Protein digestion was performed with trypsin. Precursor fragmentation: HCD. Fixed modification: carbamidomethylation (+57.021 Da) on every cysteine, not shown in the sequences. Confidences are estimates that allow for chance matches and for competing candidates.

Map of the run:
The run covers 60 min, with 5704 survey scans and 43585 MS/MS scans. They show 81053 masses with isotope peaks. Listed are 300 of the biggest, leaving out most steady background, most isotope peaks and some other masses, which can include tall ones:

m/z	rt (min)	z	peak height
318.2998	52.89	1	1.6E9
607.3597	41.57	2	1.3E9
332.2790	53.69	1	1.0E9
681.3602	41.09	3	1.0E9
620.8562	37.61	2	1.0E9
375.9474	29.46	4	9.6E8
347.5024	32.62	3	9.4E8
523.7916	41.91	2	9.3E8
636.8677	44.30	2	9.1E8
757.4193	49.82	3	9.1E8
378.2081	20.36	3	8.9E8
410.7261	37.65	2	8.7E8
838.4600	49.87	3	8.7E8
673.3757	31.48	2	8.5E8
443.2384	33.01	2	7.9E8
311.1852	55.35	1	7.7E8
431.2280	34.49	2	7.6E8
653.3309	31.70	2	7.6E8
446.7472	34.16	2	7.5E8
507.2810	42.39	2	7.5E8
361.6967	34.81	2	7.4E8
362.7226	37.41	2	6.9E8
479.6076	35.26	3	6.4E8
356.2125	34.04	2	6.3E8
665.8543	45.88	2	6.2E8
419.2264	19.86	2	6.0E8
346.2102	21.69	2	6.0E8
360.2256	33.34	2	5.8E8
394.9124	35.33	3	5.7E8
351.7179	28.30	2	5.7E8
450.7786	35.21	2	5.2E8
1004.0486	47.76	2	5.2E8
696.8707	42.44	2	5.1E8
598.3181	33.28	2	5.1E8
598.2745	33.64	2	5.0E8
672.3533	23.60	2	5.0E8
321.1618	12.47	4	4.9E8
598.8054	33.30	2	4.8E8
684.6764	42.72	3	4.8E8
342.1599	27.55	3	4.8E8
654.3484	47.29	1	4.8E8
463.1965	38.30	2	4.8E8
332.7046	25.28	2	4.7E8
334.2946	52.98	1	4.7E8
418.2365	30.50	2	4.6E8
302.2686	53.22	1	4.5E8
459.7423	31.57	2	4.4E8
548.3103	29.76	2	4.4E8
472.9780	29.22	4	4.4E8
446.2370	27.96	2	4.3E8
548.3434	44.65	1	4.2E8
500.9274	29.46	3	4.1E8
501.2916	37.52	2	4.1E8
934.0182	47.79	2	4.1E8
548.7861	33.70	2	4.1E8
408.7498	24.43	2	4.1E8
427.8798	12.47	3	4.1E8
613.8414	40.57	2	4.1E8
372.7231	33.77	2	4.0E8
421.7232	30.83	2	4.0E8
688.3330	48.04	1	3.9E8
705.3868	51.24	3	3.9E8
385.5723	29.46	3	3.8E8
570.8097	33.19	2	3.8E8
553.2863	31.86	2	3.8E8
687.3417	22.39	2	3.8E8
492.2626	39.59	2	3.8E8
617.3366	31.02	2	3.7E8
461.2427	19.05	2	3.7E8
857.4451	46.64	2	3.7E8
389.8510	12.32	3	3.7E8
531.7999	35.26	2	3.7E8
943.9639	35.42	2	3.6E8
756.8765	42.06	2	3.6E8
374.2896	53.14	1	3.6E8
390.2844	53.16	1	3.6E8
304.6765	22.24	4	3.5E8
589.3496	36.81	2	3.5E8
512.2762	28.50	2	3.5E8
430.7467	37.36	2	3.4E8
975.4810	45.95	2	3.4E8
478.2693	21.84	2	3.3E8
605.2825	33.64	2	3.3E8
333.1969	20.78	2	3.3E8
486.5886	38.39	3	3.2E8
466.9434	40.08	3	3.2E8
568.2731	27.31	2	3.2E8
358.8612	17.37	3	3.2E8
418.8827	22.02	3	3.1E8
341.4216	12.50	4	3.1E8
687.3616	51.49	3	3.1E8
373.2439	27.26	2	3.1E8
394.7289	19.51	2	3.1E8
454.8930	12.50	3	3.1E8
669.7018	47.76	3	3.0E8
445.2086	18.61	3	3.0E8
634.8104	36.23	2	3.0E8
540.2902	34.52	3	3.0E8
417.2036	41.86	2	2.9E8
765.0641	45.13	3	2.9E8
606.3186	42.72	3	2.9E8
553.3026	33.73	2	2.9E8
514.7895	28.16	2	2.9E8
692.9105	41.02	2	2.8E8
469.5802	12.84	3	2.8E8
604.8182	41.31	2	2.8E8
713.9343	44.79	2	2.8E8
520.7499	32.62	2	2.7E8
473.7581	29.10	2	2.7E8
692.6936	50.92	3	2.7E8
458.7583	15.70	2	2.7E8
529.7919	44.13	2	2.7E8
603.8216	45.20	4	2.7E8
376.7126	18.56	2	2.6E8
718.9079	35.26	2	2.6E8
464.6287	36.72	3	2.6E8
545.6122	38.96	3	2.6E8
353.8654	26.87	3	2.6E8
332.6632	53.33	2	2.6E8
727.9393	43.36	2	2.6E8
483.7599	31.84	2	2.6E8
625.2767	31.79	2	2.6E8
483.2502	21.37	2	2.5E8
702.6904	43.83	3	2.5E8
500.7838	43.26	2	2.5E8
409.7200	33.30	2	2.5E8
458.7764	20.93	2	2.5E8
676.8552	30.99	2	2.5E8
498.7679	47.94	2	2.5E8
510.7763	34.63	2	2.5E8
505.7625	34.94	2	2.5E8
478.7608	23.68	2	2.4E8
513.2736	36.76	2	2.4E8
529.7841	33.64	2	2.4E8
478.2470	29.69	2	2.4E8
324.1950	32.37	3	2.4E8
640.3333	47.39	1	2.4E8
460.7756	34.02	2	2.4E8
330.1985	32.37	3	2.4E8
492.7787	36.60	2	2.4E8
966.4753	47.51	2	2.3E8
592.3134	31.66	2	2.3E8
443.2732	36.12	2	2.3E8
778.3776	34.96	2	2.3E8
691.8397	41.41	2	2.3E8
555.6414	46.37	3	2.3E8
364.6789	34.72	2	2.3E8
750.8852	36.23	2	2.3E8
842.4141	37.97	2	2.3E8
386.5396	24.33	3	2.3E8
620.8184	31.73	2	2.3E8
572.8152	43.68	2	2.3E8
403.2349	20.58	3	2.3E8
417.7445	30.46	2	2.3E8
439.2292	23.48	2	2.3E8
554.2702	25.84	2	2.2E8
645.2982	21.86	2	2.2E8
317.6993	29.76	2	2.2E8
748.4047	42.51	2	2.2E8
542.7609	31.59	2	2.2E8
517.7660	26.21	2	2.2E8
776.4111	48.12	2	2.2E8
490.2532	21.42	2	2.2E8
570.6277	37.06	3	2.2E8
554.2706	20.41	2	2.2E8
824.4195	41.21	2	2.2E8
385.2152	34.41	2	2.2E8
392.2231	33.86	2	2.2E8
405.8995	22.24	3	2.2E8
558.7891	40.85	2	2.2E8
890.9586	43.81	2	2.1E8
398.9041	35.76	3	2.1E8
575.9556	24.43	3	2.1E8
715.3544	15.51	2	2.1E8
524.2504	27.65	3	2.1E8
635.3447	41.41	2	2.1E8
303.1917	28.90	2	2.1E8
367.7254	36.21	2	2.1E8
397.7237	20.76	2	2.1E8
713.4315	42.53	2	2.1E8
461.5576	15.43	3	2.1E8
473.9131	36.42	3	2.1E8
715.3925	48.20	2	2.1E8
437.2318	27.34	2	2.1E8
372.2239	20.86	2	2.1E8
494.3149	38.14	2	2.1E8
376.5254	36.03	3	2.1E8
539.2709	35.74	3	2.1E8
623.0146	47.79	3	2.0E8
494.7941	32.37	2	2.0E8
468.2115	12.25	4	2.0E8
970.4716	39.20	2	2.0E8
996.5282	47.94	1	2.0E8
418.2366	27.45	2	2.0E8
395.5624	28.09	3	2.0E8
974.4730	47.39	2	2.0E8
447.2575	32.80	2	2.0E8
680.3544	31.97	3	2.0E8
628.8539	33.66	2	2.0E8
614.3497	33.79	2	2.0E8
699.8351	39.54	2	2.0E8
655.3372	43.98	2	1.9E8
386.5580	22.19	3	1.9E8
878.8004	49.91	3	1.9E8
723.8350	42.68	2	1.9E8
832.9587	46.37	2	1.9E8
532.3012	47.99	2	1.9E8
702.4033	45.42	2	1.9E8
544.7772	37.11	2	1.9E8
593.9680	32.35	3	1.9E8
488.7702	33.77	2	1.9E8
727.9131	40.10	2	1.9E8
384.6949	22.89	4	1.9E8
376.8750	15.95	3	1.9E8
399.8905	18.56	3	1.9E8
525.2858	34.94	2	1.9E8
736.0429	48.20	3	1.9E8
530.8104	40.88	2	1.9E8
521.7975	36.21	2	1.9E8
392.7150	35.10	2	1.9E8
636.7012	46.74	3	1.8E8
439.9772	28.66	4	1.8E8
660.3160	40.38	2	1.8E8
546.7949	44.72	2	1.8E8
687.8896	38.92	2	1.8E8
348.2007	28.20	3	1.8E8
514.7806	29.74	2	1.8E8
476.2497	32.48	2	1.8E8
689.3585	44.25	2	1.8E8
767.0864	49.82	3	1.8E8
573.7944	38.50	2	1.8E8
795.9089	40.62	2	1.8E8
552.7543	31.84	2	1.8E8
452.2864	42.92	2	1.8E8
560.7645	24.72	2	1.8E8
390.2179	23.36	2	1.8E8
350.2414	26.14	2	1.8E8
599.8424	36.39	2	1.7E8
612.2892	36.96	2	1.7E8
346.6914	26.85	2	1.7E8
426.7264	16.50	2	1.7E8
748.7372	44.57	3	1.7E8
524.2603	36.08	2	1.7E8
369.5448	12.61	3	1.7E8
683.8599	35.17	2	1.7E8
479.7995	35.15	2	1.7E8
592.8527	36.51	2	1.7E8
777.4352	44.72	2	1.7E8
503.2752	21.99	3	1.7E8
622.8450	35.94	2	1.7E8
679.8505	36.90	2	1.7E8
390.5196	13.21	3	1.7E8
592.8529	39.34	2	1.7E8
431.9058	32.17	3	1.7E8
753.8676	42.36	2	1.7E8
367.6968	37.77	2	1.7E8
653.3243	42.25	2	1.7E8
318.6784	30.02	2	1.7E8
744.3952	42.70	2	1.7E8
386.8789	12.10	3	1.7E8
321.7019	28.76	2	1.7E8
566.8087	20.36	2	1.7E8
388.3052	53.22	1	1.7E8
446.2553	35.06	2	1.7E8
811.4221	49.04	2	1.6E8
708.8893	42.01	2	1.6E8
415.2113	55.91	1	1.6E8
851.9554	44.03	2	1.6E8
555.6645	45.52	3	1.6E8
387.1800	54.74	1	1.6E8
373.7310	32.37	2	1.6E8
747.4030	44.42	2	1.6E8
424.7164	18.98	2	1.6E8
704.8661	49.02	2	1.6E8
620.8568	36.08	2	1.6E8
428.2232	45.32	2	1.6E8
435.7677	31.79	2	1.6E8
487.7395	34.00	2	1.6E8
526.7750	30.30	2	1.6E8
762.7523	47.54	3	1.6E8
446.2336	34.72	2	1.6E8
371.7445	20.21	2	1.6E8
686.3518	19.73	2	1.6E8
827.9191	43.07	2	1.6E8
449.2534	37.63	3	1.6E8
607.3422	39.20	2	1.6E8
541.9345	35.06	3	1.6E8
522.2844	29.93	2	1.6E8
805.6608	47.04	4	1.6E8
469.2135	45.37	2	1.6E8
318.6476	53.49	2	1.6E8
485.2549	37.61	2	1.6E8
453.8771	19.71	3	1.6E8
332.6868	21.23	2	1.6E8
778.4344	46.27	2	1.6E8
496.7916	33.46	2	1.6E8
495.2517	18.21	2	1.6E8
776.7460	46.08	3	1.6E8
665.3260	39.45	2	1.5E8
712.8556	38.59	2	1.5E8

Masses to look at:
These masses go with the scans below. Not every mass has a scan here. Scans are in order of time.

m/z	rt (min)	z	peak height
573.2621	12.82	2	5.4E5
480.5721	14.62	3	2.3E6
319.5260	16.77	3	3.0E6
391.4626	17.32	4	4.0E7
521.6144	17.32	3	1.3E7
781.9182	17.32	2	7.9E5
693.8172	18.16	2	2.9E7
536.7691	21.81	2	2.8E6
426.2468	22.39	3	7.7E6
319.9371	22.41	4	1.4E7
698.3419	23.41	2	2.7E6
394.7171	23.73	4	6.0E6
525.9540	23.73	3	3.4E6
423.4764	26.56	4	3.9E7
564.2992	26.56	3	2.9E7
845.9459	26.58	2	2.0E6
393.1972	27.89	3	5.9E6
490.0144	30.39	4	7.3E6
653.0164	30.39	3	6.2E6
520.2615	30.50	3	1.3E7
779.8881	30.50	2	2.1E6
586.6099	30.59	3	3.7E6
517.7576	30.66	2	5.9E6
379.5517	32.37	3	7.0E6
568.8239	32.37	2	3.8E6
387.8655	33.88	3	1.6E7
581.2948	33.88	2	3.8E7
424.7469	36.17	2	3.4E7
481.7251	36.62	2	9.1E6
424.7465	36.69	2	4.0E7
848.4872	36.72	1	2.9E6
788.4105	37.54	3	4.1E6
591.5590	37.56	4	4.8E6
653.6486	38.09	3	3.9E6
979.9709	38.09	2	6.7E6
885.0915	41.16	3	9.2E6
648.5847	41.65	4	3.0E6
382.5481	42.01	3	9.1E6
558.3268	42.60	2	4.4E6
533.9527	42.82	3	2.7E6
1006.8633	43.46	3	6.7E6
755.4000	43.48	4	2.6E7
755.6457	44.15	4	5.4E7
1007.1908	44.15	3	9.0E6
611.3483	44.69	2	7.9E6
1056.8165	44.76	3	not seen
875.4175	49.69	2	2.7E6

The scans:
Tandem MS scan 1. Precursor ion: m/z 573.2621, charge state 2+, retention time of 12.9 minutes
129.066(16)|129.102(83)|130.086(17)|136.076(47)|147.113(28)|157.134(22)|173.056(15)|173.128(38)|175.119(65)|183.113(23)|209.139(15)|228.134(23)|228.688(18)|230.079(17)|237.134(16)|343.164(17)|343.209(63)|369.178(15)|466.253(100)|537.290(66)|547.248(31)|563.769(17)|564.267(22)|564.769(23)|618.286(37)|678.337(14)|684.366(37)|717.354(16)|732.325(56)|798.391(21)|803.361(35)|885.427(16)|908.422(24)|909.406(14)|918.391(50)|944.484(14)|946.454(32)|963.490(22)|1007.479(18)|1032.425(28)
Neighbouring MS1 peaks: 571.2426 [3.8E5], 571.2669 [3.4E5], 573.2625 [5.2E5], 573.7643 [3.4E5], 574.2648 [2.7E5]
Best match: LNDANAEND(me)R (possible) or LNDANAE(me)NDR (possible)
Positional isomers that this scan does not fully resolve.
Identified fragments (best match):
175.119 → y1
732.325 → y6
918.391 → y8
618.286 → y5
803.361 → y7
547.248 → y4
1032.425 → y9
228.134 → b2
343.164 → b3

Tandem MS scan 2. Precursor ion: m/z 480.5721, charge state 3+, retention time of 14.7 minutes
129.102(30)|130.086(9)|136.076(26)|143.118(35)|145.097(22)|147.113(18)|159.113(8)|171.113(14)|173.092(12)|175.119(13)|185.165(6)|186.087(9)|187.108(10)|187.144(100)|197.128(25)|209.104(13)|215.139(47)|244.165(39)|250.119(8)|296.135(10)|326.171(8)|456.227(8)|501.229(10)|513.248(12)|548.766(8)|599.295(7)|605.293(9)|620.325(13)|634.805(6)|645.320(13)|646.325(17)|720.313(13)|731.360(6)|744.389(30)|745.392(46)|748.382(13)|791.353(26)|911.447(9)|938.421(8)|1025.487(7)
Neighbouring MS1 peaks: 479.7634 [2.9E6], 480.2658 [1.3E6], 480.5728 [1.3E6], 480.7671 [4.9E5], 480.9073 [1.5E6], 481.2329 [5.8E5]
Best match: ELTANYQDTKEK (confident)
Identified fragments:
215.139 → a2
129.102 → y1-H2O
136.076 → Y immonium
147.113 → y1
620.325 → y5
748.382 → y6
513.248 → y8^2
911.447 → y7
130.086 → y1-NH3
456.227 → y7^2
326.171 → b3-H2O
548.766 → y9^2
1025.487 → y8
599.295 → y10^2
731.360 → y6-NH3

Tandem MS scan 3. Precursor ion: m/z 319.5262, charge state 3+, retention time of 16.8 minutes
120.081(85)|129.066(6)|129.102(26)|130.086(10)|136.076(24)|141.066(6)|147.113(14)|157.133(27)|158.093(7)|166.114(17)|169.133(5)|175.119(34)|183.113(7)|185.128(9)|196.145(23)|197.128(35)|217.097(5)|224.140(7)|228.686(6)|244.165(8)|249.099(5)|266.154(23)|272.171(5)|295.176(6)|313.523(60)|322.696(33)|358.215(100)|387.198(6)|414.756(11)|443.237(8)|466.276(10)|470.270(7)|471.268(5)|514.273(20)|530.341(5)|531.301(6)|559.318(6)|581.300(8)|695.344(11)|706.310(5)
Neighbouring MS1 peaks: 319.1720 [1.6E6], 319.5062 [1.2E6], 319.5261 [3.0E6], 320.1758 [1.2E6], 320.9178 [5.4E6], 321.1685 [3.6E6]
Best match: QLALAERR (confident)
Identified fragments:
358.215 → y6^2
313.523 → precursor-H2O^3
175.119 → y1
322.696 → y5^2
157.133 → internal-LA-CO
266.154 → y4^2
514.273 → y4-NH3
166.114 → y2^2
414.756 → y7^2
185.128 → internal-LA
443.237 → y3-NH3
158.093 → y1-NH3
224.140 → b2-H2O
470.270 → internal-LAER
531.301 → y4
295.176 → b3-H2O

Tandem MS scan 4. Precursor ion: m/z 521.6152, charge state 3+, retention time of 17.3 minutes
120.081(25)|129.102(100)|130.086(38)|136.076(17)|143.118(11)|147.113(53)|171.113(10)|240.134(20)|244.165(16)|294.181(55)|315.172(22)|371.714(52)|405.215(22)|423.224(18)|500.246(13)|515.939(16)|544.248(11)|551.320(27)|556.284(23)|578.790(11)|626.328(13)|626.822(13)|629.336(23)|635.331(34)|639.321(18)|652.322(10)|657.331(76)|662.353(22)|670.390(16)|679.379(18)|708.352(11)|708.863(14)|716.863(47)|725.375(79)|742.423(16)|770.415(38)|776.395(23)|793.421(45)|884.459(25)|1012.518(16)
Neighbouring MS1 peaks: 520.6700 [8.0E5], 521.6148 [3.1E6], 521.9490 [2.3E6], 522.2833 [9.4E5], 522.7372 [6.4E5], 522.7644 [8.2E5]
Best match: LGNRDTLNQKEFK (confident)
Identified fragments:
129.102 → y1-H2O
725.375 → y12^2
657.331 → b6
294.181 → y2
147.113 → y1
716.863 → y12-NH3^2
793.421 → y6
130.086 → y1-NH3
770.415 → b7
635.331 → b11^2
551.320 → y4
884.459 → b8
120.081 → F immonium
556.284 → b5
629.336 → a6
776.395 → y6-NH3
662.353 → y5-NH3
405.215 → y3-H2O
639.321 → b6-H2O
679.379 → y5
423.224 → y3
1012.518 → b9
742.423 → a7
515.939 → precursor-NH3^3
708.863 → b12^2
626.328 → b11-H2O^2
500.246 → internal-NQKE
626.822 → b11-NH3^2
143.118 → a2
171.113 → b2

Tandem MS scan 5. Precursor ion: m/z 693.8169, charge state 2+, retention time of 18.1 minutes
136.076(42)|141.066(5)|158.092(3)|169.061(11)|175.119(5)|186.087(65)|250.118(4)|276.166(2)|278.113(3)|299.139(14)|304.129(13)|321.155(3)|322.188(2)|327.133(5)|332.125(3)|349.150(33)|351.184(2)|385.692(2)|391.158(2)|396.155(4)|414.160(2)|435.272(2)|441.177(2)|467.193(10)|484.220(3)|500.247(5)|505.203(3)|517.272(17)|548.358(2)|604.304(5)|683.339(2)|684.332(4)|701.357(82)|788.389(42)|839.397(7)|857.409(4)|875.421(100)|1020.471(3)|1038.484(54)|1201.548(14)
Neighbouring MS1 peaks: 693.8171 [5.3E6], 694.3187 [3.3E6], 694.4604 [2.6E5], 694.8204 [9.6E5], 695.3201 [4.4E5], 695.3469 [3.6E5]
Best match: ANYYSSPSPGSTR (confident)
Identified fragments:
875.421 → y9
701.357 → y7
186.087 → b2
1038.484 → y10
136.076 → Y immonium
788.389 → y8
349.150 → b3
517.272 → y5
299.139 → internal-YY-CO
1201.548 → y11
169.061 → b2-NH3
175.119 → y1
327.133 → internal-YY
604.304 → y6
500.247 → y5-NH3
250.118 → internal-NY-CO
684.332 → y7-NH3
857.409 → y9-H2O
158.092 → a2
332.125 → b3-NH3
278.113 → internal-NY
321.155 → a3
1020.471 → y10-H2O
441.177 → internal-NYY
276.166 → y2
351.184 → y7^2
385.692 → y8-H2O^2

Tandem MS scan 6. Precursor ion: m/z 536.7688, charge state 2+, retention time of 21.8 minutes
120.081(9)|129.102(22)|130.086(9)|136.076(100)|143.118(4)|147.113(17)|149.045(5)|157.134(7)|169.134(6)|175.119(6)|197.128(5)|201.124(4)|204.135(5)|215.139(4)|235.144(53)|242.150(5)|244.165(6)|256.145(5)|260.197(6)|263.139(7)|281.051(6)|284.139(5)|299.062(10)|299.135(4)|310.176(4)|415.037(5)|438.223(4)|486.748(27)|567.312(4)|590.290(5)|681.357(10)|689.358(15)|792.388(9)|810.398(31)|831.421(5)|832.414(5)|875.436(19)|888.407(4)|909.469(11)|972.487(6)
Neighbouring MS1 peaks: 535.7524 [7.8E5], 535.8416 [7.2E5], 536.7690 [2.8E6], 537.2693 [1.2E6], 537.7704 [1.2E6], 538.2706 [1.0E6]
Best match: YVENGSYLK (confident)
Identified fragments:
136.076 → Y immonium
235.144 → a2
810.398 → y7
129.102 → y1-H2O
147.113 → y1
909.469 → y8
681.357 → y6
130.086 → y1-NH3
792.388 → y7-H2O
263.139 → b2
260.197 → y2
567.312 → y5

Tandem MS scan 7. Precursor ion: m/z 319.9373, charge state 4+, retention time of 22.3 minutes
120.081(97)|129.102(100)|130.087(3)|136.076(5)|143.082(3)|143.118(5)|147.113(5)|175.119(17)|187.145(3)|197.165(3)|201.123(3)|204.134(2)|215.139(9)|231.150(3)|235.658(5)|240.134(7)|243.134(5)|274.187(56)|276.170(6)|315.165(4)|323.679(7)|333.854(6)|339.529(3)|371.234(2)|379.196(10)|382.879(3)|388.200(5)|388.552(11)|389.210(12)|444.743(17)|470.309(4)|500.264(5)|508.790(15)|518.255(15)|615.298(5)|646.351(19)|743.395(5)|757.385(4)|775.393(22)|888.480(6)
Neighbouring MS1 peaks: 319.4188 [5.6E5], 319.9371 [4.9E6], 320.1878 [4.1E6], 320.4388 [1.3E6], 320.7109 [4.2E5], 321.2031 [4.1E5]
Best match: IFKIEKEDVR (confident)
Identified fragments:
120.081 → F immonium
274.187 → y2
775.393 → y6
646.351 → y5
444.743 → y7^2
175.119 → y1
518.255 → y4
508.790 → y8^2
389.210 → y3
388.552 → y9^3
379.196 → y6-H2O^2
215.139 → internal-IE-CO
323.679 → y5^2
276.170 → internal-FK
888.480 → y7
243.134 → internal-IE
388.200 → y6^2
315.165 → y5-NH3^2
757.385 → y6-H2O
339.529 → y8^3
371.234 → b6-H2O^2

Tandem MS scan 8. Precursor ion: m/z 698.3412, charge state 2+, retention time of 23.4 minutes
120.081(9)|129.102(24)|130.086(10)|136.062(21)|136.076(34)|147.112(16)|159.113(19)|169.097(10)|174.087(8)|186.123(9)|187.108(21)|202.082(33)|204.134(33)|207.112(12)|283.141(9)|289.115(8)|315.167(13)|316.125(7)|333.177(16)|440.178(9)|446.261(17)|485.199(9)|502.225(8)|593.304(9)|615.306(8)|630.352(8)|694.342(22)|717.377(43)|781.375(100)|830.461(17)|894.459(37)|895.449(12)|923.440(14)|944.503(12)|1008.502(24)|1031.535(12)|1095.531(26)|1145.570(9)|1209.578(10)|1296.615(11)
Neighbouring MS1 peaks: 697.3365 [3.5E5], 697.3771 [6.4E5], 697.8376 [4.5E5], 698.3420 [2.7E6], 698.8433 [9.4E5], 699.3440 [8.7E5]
Best match: VSNSNISTM(ox)LEGK (confident)
Identified fragments:
781.375 → y7
717.377 → y7-CH4SO
894.459 → y8
204.134 → y2
202.082 → internal-SN
1095.531 → y10
129.102 → y1-H2O
1008.502 → y9
694.342 → y6
187.108 → b2
159.113 → a2
446.261 → y4
830.461 → y8-CH4SO
333.177 → y3
147.112 → y1
315.167 → y3-H2O
944.503 → y9-CH4SO
1031.535 → y10-CH4SO
1296.615 → y12
130.086 → y1-NH3
1209.578 → y11
169.097 → b2-H2O
283.141 → b3-H2O
485.199 → b5-NH3
186.123 → y2-H2O
615.306 → b6
174.087 → internal-SN-CO
289.115 → internal-SNS
502.225 → b5
316.125 → internal-NSN

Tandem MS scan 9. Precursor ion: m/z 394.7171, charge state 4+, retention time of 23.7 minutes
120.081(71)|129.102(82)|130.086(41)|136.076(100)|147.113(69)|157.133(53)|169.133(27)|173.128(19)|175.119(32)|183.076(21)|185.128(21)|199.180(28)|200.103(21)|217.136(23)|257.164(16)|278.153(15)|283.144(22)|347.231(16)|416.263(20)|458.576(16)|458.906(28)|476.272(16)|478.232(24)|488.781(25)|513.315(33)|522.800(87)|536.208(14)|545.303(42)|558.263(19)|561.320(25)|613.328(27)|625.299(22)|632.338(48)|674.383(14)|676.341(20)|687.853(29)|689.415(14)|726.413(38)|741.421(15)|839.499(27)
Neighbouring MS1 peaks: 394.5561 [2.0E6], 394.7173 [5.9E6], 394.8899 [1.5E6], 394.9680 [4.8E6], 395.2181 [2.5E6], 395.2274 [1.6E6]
Best match: LAQSEAHIIHESLK (confident)
Identified fragments:
129.102 → y1-H2O
147.113 → y1
157.133 → a2
632.338 → y11^2
130.086 → y1-NH3
726.413 → y6
687.853 → y12-NH3^2
839.499 → y7
613.328 → y5
488.781 → y8^2
185.128 → b2
347.231 → y3
476.272 → y4

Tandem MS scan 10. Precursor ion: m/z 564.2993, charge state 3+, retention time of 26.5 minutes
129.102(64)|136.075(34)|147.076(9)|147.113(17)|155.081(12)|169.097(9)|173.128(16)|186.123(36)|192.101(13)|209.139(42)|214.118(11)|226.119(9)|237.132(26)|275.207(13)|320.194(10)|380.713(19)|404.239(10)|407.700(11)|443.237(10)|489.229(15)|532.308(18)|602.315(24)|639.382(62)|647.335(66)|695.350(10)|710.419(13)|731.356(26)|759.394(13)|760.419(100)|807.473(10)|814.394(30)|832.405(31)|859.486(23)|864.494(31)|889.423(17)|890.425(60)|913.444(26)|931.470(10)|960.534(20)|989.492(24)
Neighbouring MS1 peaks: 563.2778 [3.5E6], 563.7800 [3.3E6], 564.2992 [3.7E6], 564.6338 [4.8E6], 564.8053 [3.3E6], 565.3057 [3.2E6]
Best match: SSKGELETVLDEQKK (confident)
Identified fragments:
760.419 → y6
647.335 → y5
129.102 → y1-H2O
186.123 → internal-KG
832.405 → b8
814.394 → b8-H2O
731.356 → b7
602.315 → b6
859.486 → y7
960.534 → y8
380.713 → y6^2
532.308 → y4
147.113 → y1
489.229 → b5
275.207 → y2
407.700 → b8-H2O^2
931.470 → b9
147.076 → a2

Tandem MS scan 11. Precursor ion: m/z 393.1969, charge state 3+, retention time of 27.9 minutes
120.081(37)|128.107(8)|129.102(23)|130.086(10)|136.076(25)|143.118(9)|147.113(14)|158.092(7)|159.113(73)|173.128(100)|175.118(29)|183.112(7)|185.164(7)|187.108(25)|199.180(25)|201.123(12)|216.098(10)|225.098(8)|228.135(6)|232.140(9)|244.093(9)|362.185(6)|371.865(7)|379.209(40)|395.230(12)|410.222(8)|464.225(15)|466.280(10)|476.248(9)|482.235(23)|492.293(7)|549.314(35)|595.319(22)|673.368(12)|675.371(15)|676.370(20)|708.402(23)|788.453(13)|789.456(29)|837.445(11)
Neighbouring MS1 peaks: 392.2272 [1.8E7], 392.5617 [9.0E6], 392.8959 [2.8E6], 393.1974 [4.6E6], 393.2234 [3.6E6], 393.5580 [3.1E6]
Best match: HSVSAM(ox)GLFGR (confident)
Identified fragments:
379.209 → y3
120.081 → F immonium
549.314 → y5
175.118 → y1
482.235 → b5
464.225 → b5-H2O
232.140 → y2
225.098 → b2
371.865 → precursor-CH4SO^3
158.092 → y1-NH3
492.293 → y4
362.185 → y3-NH3

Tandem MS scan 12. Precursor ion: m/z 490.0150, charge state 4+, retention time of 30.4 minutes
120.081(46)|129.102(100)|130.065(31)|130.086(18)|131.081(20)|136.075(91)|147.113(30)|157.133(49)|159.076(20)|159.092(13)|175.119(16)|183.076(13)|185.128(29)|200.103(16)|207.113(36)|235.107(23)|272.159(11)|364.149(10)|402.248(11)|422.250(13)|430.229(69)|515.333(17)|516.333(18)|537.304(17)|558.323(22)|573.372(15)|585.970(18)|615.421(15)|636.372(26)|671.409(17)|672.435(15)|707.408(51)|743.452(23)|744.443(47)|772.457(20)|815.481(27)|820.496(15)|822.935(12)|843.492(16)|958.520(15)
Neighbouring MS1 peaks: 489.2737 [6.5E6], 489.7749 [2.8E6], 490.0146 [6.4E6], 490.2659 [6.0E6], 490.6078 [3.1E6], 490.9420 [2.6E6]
Best match: IAQGVKDWTDATLKPGEK (confident)
Identified fragments:
129.102 → y1-H2O
430.229 → y4
157.133 → a2
147.113 → y1
185.128 → b2
558.323 → y5
772.457 → y7
130.086 → y1-NH3
671.409 → y6
843.492 → y8
958.520 → y9
422.250 → y8^2
159.092 → W immonium
822.935 → y15^2

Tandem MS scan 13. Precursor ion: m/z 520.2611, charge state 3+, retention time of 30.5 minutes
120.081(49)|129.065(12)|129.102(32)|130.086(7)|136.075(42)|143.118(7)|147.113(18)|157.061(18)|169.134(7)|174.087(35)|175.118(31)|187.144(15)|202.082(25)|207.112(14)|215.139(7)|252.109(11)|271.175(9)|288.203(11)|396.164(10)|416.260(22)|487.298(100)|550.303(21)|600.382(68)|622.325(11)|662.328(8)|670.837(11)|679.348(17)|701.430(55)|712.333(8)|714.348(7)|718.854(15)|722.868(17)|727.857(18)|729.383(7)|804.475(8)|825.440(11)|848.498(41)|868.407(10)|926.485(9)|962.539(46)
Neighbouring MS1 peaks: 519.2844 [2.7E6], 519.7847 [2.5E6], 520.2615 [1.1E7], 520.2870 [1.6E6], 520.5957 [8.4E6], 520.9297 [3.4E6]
Best match: NSNGSHNFTIAQLR (confident)
Identified fragments:
487.298 → y4
600.382 → y5
701.430 → y6
120.081 → F immonium
962.539 → y8
848.498 → y7
174.087 → a2
175.118 → y1
202.082 → b2
416.260 → y3
550.303 → y9^2
722.868 → y13^2
679.348 → y12^2
187.144 → internal-TI-CO
288.203 → y2
252.109 → internal-HN
622.325 → y11^2
670.837 → y12-NH3^2
396.164 → internal-NGSH
271.175 → y2-NH3
714.348 → y13-NH3^2
215.139 → internal-TI

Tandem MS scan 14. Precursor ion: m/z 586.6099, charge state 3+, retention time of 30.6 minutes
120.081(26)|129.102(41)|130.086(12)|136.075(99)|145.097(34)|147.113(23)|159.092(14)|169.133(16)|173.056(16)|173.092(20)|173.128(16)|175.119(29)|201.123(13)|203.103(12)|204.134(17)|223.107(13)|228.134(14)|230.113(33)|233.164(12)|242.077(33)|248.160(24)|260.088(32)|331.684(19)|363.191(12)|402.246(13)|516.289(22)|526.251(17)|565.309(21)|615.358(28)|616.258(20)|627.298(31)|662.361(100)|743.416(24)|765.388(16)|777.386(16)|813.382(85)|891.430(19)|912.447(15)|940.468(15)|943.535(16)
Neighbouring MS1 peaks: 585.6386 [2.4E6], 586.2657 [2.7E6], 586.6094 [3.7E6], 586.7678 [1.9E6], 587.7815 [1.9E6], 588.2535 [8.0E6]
Best match: TASGGIESYNDPYQVR picked at isotope +1 (probable)
Identified fragments:
662.361 → y5
136.075 → Y immonium
145.097 → a2
175.119 → y1
565.309 → y4
173.092 → b2
331.684 → y5^2
891.430 → y7
777.386 → y6
228.134 → internal-GGI
402.246 → y3

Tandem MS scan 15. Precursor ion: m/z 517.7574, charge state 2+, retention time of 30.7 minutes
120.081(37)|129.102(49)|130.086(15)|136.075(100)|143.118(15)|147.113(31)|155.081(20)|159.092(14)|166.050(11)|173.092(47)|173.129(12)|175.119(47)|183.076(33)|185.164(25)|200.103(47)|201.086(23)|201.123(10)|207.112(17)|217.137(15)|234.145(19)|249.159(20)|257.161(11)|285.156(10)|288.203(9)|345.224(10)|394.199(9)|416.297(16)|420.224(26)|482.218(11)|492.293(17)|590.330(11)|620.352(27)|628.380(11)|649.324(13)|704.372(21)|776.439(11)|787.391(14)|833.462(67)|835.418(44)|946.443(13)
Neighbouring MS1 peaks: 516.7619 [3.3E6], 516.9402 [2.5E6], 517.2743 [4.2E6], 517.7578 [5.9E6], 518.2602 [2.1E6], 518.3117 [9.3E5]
Best match: AQMNGLWSK (probable)
Identified fragments:
129.102 → y1-H2O
200.103 → b2
835.418 → y7
183.076 → b2-NH3
147.113 → y1
420.224 → y3
704.372 → y6
234.145 → y2
130.086 → y1-NH3
159.092 → W immonium
946.443 → y8-NH3
590.330 → y5
285.156 → internal-NGL

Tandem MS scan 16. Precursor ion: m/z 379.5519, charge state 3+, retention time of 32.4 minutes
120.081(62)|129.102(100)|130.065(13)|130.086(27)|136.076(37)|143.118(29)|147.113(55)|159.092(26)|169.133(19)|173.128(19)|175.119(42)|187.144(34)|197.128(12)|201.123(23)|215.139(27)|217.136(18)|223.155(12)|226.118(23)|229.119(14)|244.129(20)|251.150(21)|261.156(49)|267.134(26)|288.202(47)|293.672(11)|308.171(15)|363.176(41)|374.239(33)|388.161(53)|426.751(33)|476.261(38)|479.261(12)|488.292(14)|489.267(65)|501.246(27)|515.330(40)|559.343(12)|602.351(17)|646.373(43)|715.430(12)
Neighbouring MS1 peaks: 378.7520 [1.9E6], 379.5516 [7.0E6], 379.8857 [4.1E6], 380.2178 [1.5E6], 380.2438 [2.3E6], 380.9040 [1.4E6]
Best match: NGIHIIDLNK (confident)
Identified fragments:
129.102 → y1-H2O
489.267 → y4
147.113 → y1
261.156 → y2
374.239 → y3
426.751 → y7^2
130.086 → y1-NH3
244.129 → y2-NH3
602.351 → y5
308.171 → internal-GIH
715.430 → y6
479.261 → internal-HIID

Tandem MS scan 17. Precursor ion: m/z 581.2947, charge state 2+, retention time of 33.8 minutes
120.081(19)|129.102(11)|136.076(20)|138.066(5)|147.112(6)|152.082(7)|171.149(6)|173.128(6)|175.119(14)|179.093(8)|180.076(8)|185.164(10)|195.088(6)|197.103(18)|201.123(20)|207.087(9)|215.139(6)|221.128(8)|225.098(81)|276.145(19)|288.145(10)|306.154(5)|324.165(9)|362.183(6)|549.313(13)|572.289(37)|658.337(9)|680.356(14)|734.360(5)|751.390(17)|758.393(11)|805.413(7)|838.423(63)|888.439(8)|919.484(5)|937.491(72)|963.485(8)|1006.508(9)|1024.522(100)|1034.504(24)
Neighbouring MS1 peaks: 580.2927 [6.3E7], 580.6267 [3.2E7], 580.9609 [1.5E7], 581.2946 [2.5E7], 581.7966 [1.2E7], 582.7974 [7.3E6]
Relative to scan 11, the neutral mass is about 15.99 Da lighter. Recurring here: scan 11's b2, y1 and y5.
Best match: HSVSAMGLFGR (confident)
Identified fragments:
1024.522 → y10
225.098 → b2
937.491 → y9
838.423 → y8
572.289 → precursor-H2O^2
120.081 → F immonium
197.103 → a2
751.390 → y7
680.356 → y6
175.119 → y1
549.313 → y5
207.087 → b2-H2O
324.165 → b3
1006.508 → y10-H2O
362.183 → y3-NH3
306.154 → b3-H2O
734.360 → y7-NH3
919.484 → y9-H2O

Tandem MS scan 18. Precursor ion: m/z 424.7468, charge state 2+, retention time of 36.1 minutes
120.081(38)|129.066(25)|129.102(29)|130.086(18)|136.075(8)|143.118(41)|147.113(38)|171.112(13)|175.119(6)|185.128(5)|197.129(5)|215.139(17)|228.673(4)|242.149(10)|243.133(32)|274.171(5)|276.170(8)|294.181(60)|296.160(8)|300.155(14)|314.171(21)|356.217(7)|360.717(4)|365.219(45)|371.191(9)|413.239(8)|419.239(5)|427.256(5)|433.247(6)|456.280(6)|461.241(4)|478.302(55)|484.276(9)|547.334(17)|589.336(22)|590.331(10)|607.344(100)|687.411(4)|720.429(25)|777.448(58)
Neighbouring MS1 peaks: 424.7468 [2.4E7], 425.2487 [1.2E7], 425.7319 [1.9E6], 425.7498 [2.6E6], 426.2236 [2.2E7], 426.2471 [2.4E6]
Best match: AGLELAFK (confident)
Identified fragments:
607.344 → y5
294.181 → y2
777.448 → y7
478.302 → y4
365.219 → y3
143.118 → internal-GL-CO
120.081 → F immonium
147.113 → y1
243.133 → internal-LE
129.102 → y1-H2O
129.066 → b2
720.429 → y6
589.336 → y5-H2O
314.171 → internal-ELA
130.086 → y1-NH3
215.139 → internal-LE-CO
300.155 → internal-GLE
171.112 → internal-GL
242.149 → b3
371.191 → b4
484.276 → b5
276.170 → y2-H2O
413.239 → internal-GLEL
296.160 → internal-ELA-H2O
356.217 → internal-LEL
456.280 → a5
185.128 → internal-LA
427.256 → internal-LELA
360.717 → y6^2
461.241 → internal-ELAF

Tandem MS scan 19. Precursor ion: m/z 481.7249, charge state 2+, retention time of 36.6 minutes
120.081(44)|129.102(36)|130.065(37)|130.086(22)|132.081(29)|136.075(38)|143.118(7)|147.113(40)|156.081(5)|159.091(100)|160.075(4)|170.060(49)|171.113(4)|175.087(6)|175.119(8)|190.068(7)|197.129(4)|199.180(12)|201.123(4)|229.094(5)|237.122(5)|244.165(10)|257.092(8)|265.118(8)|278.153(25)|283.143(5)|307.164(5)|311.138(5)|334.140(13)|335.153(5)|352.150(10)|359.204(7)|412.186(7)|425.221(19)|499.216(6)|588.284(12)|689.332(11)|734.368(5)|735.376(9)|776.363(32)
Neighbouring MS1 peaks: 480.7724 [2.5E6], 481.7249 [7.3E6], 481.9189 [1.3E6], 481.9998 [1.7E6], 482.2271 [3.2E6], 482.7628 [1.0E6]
Best match: WSTYFMK (confident)
Identified fragments:
159.091 → W immonium
120.081 → F immonium
147.113 → y1
136.075 → Y immonium
129.102 → y1-H2O
776.363 → y6
278.153 → y2
130.086 → y1-NH3
425.221 → y3
334.140 → internal-STY-H2O
588.284 → y4
689.332 → y5
352.150 → internal-STY
265.118 → internal-TY
412.186 → internal-TYF
499.216 → internal-STYF
311.138 → internal-YF
237.122 → internal-TY-CO
283.143 → internal-YF-CO

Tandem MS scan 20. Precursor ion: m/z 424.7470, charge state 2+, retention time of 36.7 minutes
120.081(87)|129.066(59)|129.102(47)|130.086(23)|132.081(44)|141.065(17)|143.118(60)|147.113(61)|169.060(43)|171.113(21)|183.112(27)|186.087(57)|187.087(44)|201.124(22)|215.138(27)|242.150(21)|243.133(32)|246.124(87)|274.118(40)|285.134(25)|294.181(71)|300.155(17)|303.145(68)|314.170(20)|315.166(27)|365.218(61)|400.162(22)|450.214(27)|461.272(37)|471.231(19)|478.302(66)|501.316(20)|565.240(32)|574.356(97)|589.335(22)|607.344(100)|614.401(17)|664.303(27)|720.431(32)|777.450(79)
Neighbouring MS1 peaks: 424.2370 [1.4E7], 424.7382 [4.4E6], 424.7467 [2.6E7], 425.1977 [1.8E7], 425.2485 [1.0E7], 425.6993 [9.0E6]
Same precursor as scan 18. Shared peaks include that scan's b3, y1, y2, y3, y4, y5, y6 and y7.
Best match: AGLELAFK (confident)
Identified fragments:
607.344 → y5
120.081 → F immonium
777.450 → y7
294.181 → y2
478.302 → y4
147.113 → y1
365.218 → y3
143.118 → internal-GL-CO
129.066 → b2
129.102 → y1-H2O
461.272 → y4-NH3
243.133 → internal-LE
720.431 → y6
215.138 → internal-LE-CO
130.086 → y1-NH3
589.335 → y5-H2O
242.150 → b3
171.113 → internal-GL
314.170 → internal-ELA
300.155 → internal-GLE

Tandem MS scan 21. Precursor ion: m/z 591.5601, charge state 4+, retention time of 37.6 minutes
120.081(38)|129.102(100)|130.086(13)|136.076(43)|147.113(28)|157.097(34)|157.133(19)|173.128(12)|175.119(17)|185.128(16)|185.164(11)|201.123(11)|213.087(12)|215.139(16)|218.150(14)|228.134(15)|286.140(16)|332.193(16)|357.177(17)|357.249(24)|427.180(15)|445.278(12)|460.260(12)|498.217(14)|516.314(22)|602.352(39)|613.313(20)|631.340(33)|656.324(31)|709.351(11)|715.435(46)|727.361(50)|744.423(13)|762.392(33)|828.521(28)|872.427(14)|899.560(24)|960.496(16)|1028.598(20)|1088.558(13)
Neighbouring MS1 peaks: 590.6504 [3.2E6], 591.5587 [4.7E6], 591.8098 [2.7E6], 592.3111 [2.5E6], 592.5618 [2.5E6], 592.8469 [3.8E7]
Best match: KTPDVDAINALHQSELDALNAK (confident)
Identified fragments:
129.102 → y1-H2O
727.361 → b7
631.340 → y6
762.392 → y14^2
656.324 → b6
147.113 → y1
516.314 → y5
613.313 → y11^2
332.193 → y3
286.140 → internal-VDA
960.496 → y9
427.180 → internal-PDVD
218.150 → y2
498.217 → internal-PDVDA
1088.558 → y10
744.423 → y7
130.086 → y1-NH3
445.278 → y4
201.123 → y2-NH3
709.351 → b7-H2O

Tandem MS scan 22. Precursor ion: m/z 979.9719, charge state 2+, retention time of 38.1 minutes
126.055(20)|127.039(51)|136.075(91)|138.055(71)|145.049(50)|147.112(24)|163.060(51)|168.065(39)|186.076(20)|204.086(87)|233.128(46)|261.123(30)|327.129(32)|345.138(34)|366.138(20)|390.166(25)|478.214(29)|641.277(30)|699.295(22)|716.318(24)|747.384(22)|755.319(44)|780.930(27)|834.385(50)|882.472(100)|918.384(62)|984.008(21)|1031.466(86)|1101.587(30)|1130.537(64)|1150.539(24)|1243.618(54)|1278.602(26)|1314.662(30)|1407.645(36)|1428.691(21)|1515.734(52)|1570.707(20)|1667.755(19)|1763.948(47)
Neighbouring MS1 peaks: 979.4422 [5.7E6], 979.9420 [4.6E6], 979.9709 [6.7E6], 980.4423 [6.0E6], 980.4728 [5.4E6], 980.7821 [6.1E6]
Best match: AGSEVSNALVLYNYSDEK (confident)
Identified fragments:
136.075 → Y immonium
1031.466 → y8
1130.537 → y9
918.384 → y7
1243.618 → y10
1515.734 → y13
755.319 → y6
345.138 → b4
327.129 → b4-H2O
641.277 → y5
1314.662 → y11
478.214 → y4
716.318 → b8
147.112 → y1
699.295 → b8-NH3
1428.691 → y12

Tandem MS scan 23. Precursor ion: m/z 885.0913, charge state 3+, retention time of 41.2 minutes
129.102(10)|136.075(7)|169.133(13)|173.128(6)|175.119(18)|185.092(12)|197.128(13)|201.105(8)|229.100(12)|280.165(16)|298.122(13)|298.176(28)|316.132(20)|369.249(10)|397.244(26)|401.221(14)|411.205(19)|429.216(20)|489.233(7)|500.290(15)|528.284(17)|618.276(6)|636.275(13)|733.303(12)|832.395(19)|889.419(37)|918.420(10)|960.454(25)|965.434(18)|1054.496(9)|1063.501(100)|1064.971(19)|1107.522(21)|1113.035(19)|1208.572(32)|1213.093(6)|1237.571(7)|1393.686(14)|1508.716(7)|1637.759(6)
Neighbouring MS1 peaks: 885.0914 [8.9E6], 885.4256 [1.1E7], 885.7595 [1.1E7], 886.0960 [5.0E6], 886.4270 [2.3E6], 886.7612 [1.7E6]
Best match: MPSIVPVYEEDGKTFAGPVGSMADR (confident)
Identified fragments:
1063.501 → y20^2
889.419 → y9
1208.572 → y12
298.176 → internal-PSI
397.244 → internal-PSIV
960.454 → y10
1107.522 → y11
316.132 → b3
429.216 → b4
411.205 → b4-H2O
832.395 → y8
1113.035 → y21^2
175.119 → y1
965.434 → y18^2
528.284 → b5
280.165 → internal-PSI-H2O
500.290 → a5
401.221 → a4
1393.686 → y14
298.122 → b3-H2O
197.128 → internal-VP
636.275 → y6
169.133 → internal-VP-CO
733.303 → internal-PVYEED
229.100 → b2
185.092 → internal-PS
1054.496 → y20-H2O^2
201.105 → a2
489.233 → internal-PVYE
1508.716 → y15
136.075 → Y immonium
1213.093 → y23^2
618.276 → internal-PVYEE
1637.759 → y16

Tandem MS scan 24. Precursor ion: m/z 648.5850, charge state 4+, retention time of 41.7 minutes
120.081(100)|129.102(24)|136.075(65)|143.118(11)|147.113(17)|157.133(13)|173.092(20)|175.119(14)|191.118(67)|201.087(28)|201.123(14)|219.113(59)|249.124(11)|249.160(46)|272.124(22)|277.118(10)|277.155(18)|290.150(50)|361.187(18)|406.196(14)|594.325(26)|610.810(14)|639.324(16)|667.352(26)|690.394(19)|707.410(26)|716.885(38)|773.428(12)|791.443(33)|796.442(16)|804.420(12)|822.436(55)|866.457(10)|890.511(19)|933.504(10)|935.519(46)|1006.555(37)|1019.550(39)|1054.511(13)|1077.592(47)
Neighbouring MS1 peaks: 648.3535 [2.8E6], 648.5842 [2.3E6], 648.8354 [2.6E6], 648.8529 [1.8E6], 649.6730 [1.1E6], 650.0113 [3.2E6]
Best match: AEALFEAGADAIVIDTAHGHSAGVLR (probable)
Identified fragments:
120.081 → F immonium
716.885 → y14^2
201.087 → b2
667.352 → y13^2
272.124 → b3
173.092 → a2
796.442 → y8
610.810 → y12^2
175.119 → y1
773.428 → y15^2
933.504 → y9
866.457 → y17^2

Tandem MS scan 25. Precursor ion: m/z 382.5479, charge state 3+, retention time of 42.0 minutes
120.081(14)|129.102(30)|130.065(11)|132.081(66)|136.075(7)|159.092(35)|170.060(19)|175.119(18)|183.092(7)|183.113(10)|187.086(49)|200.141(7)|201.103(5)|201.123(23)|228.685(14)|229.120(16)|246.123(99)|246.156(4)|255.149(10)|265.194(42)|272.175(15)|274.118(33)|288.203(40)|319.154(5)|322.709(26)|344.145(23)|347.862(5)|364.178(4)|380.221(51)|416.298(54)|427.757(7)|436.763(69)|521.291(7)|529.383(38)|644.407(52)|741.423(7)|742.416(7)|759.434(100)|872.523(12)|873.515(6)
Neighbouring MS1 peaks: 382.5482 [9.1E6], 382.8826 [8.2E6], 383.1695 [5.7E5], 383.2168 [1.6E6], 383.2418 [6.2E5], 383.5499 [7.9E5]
Best match: SWLDDLKLR (possible) or SWIDDLKIR (possible)
The I/L forms fit the peaks equally well.
Identified fragments (best match):
759.434 → y6
246.123 → a2
436.763 → y7^2
416.298 → y3
644.407 → y5
380.221 → y6^2
265.194 → y4^2
288.203 → y2
529.383 → y4
159.092 → W immonium
274.118 → b2
322.709 → y5^2
201.123 → internal-LD-CO
344.145 → internal-LDD
175.119 → y1
229.120 → internal-LD
872.523 → y7
200.141 → y3-NH3^2
427.757 → y7-H2O^2
741.423 → y6-H2O
521.291 → y8-NH3^2

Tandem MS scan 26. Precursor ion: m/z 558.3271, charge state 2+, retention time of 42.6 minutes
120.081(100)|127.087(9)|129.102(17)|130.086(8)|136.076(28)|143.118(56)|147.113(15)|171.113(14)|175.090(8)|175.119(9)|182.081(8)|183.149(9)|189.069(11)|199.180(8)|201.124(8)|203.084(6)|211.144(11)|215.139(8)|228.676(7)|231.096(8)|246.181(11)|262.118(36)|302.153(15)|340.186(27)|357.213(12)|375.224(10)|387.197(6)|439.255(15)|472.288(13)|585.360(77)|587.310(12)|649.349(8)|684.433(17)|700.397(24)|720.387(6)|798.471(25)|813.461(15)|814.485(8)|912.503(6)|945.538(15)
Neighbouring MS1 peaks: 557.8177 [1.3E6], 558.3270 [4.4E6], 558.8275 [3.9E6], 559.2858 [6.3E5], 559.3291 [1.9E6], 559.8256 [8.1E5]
Best match: GLFNVPIEVK (confident)
Identified fragments:
120.081 → F immonium
585.360 → y5
143.118 → a2
262.118 → internal-FN
340.186 → internal-PIE
798.471 → y7
684.433 → y6
129.102 → y1-H2O
439.255 → internal-VPIE
945.538 → y8
147.113 → y1
171.113 → b2
357.213 → y3-H2O
246.181 → y2
211.144 → internal-PI
375.224 → y3
183.149 → internal-PI-CO
130.086 → y1-NH3

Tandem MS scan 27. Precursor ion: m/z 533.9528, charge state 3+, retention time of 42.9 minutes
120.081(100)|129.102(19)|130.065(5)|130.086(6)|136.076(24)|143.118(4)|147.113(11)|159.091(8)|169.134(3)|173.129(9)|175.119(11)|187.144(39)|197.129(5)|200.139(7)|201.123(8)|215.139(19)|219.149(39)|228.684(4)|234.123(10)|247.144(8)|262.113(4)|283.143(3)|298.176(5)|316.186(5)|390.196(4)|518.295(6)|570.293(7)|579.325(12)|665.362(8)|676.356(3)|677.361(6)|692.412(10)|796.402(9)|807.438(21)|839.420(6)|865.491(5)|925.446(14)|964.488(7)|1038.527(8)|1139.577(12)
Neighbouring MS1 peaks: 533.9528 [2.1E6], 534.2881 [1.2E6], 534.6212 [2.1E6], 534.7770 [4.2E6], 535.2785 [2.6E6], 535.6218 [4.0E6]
Best match: FVTLTLEMFKQDK (confident)
Identified fragments:
120.081 → F immonium
187.144 → internal-TL-CO
219.149 → a2
129.102 → y1-H2O
215.139 → internal-TL
925.446 → y7
1139.577 → y9
147.113 → y1
796.402 → y6
173.129 → internal-VT-CO
247.144 → b2
1038.527 → y8
201.123 → internal-VT
665.362 → y5
570.293 → y9^2
130.086 → y1-NH3
518.295 → y4
677.361 → y11^2
316.186 → internal-TLT
197.129 → internal-TL-H2O
298.176 → internal-TLT-H2O
390.196 → y3

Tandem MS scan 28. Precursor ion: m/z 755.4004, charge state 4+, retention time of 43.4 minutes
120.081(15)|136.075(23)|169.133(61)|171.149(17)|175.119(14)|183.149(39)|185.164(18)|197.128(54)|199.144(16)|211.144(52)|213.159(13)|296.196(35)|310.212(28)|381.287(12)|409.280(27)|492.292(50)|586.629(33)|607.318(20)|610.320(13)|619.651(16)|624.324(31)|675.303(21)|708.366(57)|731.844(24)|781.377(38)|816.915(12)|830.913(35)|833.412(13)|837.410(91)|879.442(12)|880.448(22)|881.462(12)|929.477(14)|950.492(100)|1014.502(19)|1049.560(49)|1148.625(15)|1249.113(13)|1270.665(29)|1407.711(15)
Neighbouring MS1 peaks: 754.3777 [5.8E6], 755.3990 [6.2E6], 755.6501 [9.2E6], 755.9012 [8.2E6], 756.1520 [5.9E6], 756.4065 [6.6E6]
Best match: LPVVLANGQVHAFQHGSDVVIETDFGLR (confident)
Identified fragments:
950.492 → y8
837.410 → y7
169.133 → internal-PV-CO
708.366 → y6
197.128 → internal-PV
211.144 → b2
492.292 → y4
1049.560 → y9
183.149 → a2
296.196 → internal-PVV
624.324 → b18^3
310.212 → b3
409.280 → b4
607.318 → y5
1014.502 → y18^2
185.164 → internal-VL-CO
171.149 → internal-VV-CO
199.144 → internal-VV
1148.625 → y10
1407.711 → y13
120.081 → F immonium
175.119 → y1
1249.113 → y23^2
213.159 → internal-VL
381.287 → a4

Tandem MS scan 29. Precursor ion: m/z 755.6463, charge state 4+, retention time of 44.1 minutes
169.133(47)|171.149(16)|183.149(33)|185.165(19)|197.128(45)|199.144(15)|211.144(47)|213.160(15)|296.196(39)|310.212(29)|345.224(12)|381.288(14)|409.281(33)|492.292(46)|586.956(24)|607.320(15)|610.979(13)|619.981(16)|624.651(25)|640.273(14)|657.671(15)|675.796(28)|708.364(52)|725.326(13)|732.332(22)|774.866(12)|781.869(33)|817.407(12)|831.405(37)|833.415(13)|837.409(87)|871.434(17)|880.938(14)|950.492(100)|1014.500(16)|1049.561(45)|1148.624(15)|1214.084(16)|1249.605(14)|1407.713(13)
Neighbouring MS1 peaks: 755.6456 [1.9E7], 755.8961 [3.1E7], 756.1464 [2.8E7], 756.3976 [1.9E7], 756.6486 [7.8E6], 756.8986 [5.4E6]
Relative to scan 28, this peptide measures about 0.98 Da heavier. The peaks in common include scan 28's y5, y6, y7, y8, y9, y10, y13 and y18^2. Moved by the same mass, divided by the ion's charge: that scan's b18^3 to 624.651, y23^2 to 1249.605.
Best match: LPVVLAN(deam)GQVHAFQHGSDVVIETDFGLR (probable)
Identified fragments:
950.492 → y8
837.409 → y7
708.364 → y6
169.133 → internal-PV-CO
211.144 → b2
492.292 → y4
1049.561 → y9
197.128 → internal-PV
296.196 → internal-PVV
409.281 → b4
183.149 → a2
310.212 → b3
624.651 → b18^3
185.165 → internal-VL-CO
1014.500 → y18^2
1214.084 → y22^2
171.149 → internal-VV-CO
657.671 → b19^3
213.160 → internal-VL
607.320 → y5
199.144 → internal-VV
1148.624 → y10
1249.605 → y23^2
381.288 → a4
1407.713 → y13
345.224 → y3

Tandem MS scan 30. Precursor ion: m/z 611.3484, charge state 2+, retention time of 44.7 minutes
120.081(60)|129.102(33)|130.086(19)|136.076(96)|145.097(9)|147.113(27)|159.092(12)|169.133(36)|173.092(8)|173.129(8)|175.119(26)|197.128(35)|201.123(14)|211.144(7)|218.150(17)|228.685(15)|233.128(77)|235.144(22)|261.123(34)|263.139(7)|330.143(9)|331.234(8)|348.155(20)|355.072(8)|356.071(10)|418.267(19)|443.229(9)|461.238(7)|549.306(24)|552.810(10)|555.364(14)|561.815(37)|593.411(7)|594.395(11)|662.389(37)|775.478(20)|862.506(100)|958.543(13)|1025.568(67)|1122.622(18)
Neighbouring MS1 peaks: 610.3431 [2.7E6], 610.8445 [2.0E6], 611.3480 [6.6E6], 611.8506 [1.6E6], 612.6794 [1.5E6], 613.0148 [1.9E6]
Best match: VPYSILMSLAK (confident)
Identified fragments:
862.506 → y8
136.076 → Y immonium
233.128 → internal-PY-CO
1025.568 → y9
561.815 → y10^2
662.389 → y6
169.133 → a2
197.128 → b2
261.123 → internal-PY
129.102 → y1-H2O
147.113 → y1
549.306 → y5
775.478 → y7
348.155 → internal-PYS
418.267 → y4
130.086 → y1-NH3
1122.622 → y10
218.150 → y2
201.123 → y2-NH3
552.810 → y10-H2O^2
330.143 → internal-PYS-H2O
331.234 → y3
461.238 → internal-PYSI

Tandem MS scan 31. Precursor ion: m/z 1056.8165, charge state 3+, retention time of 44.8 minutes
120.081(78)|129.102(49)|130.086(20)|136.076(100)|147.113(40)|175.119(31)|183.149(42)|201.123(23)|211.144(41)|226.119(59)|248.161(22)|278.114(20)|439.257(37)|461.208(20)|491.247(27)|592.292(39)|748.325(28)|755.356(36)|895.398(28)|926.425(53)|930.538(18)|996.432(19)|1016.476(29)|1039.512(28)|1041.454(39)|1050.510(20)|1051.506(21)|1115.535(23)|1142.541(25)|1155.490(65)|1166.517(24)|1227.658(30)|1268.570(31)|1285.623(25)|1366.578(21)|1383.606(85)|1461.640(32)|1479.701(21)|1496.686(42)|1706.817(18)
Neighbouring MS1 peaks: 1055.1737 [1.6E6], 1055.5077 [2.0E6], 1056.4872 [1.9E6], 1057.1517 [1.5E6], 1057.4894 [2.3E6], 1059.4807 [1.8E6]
Best match: AAFGSDAQFTSTYNPLIDLNDGNYTNETK picked at isotope +1 (probable) or AAFGSDAQFTSTYN(deam)PLIDLNDGNYTNETK (unlikely)
The 1 Da shift has two readings: isotope or deamidation.
Identified fragments (best match):
136.076 → Y immonium
1383.606 → y12
120.081 → F immonium
1155.490 → y10
926.425 → y8
129.102 → y1-H2O
183.149 → internal-PL-CO
1496.686 → y13
211.144 → internal-PL
147.113 → y1
592.292 → y5
1041.454 → y9
439.257 → internal-PLID
755.356 → y6
1461.640 → b14
1268.570 → y11
748.325 → b8
895.398 → b9
491.247 → y4
1166.517 → b12-H2O
248.161 → y2
1366.578 → y12-NH3
130.086 → y1-NH3
278.114 → internal-YN
996.432 → b10
1706.817 → y15

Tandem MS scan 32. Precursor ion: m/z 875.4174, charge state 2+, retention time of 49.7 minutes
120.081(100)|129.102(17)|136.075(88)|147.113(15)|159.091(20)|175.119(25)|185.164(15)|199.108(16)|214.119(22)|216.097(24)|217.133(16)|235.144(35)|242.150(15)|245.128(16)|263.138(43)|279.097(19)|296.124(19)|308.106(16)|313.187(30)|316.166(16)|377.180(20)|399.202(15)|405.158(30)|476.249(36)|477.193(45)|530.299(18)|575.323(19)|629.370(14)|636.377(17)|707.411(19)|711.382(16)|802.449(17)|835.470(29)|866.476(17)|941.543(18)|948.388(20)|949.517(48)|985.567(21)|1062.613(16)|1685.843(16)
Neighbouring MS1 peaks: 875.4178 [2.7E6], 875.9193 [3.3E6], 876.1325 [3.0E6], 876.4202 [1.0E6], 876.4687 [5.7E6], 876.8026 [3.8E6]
Best match: VYVNVLNPFCFTNY (likely)
Identified fragments:
120.081 → F immonium
136.075 → Y immonium
263.138 → b2
476.249 → b4
235.144 → a2
405.158 → internal-PFC
313.187 → internal-VNV
216.097 → internal-TN
214.119 → internal-VN
377.180 → internal-YVN
948.388 → y7
575.323 → b5
296.124 → y2
279.097 → y2-NH3
802.449 → b7
245.128 → b2-H2O
308.106 → internal-FC

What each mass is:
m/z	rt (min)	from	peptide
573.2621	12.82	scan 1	LNDANAEND(me)R (site uncertain)
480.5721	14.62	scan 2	ELTANYQDTKEK
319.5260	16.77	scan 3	QLALAERR
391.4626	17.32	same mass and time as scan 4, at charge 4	LGNRDTLNQKEFK
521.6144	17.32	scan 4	LGNRDTLNQKEFK
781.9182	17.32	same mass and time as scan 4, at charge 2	LGNRDTLNQKEFK
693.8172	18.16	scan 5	ANYYSSPSPGSTR
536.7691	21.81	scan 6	YVENGSYLK
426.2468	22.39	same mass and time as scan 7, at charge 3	IFKIEKEDVR
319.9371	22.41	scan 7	IFKIEKEDVR
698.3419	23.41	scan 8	VSNSNISTM(ox)LEGK
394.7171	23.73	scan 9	LAQSEAHIIHESLK
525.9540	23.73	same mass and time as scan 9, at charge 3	LAQSEAHIIHESLK
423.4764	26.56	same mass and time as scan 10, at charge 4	SSKGELETVLDEQKK
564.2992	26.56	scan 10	SSKGELETVLDEQKK
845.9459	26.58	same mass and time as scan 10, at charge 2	SSKGELETVLDEQKK
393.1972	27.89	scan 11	HSVSAM(ox)GLFGR
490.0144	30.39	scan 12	IAQGVKDWTDATLKPGEK
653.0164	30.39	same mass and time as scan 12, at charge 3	IAQGVKDWTDATLKPGEK
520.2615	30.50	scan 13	NSNGSHNFTIAQLR
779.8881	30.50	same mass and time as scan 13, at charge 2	NSNGSHNFTIAQLR
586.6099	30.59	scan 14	TASGGIESYNDPYQVR picked at isotope +1
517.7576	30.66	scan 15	AQMNGLWSK
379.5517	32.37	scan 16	NGIHIIDLNK
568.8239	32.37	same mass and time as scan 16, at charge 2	NGIHIIDLNK
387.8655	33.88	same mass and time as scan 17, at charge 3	HSVSAMGLFGR
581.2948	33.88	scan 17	HSVSAMGLFGR
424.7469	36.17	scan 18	AGLELAFK
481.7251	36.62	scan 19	WSTYFMK
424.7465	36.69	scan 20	AGLELAFK
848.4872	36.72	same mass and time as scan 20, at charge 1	AGLELAFK
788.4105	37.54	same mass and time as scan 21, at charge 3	KTPDVDAINALHQSELDALNAK
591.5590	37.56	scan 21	KTPDVDAINALHQSELDALNAK
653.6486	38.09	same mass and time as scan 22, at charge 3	AGSEVSNALVLYNYSDEK
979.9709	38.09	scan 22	AGSEVSNALVLYNYSDEK
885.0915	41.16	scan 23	MPSIVPVYEEDGKTFAGPVGSMADR
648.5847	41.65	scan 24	AEALFEAGADAIVIDTAHGHSAGVLR
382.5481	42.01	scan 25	SWLDDLKLR (I or L uncertain)
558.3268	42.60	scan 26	GLFNVPIEVK
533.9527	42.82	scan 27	FVTLTLEMFKQDK
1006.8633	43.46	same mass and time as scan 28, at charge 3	LPVVLANGQVHAFQHGSDVVIETDFGLR
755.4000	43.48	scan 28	LPVVLANGQVHAFQHGSDVVIETDFGLR
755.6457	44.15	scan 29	LPVVLAN(deam)GQVHAFQHGSDVVIETDFGLR
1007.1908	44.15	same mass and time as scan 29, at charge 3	LPVVLAN(deam)GQVHAFQHGSDVVIETDFGLR
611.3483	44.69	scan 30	VPYSILMSLAK
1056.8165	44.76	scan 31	AAFGSDAQFTSTYNPLIDLNDGNYTNETK picked at isotope +1
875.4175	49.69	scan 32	VYVNVLNPFCFTNY (uncertain)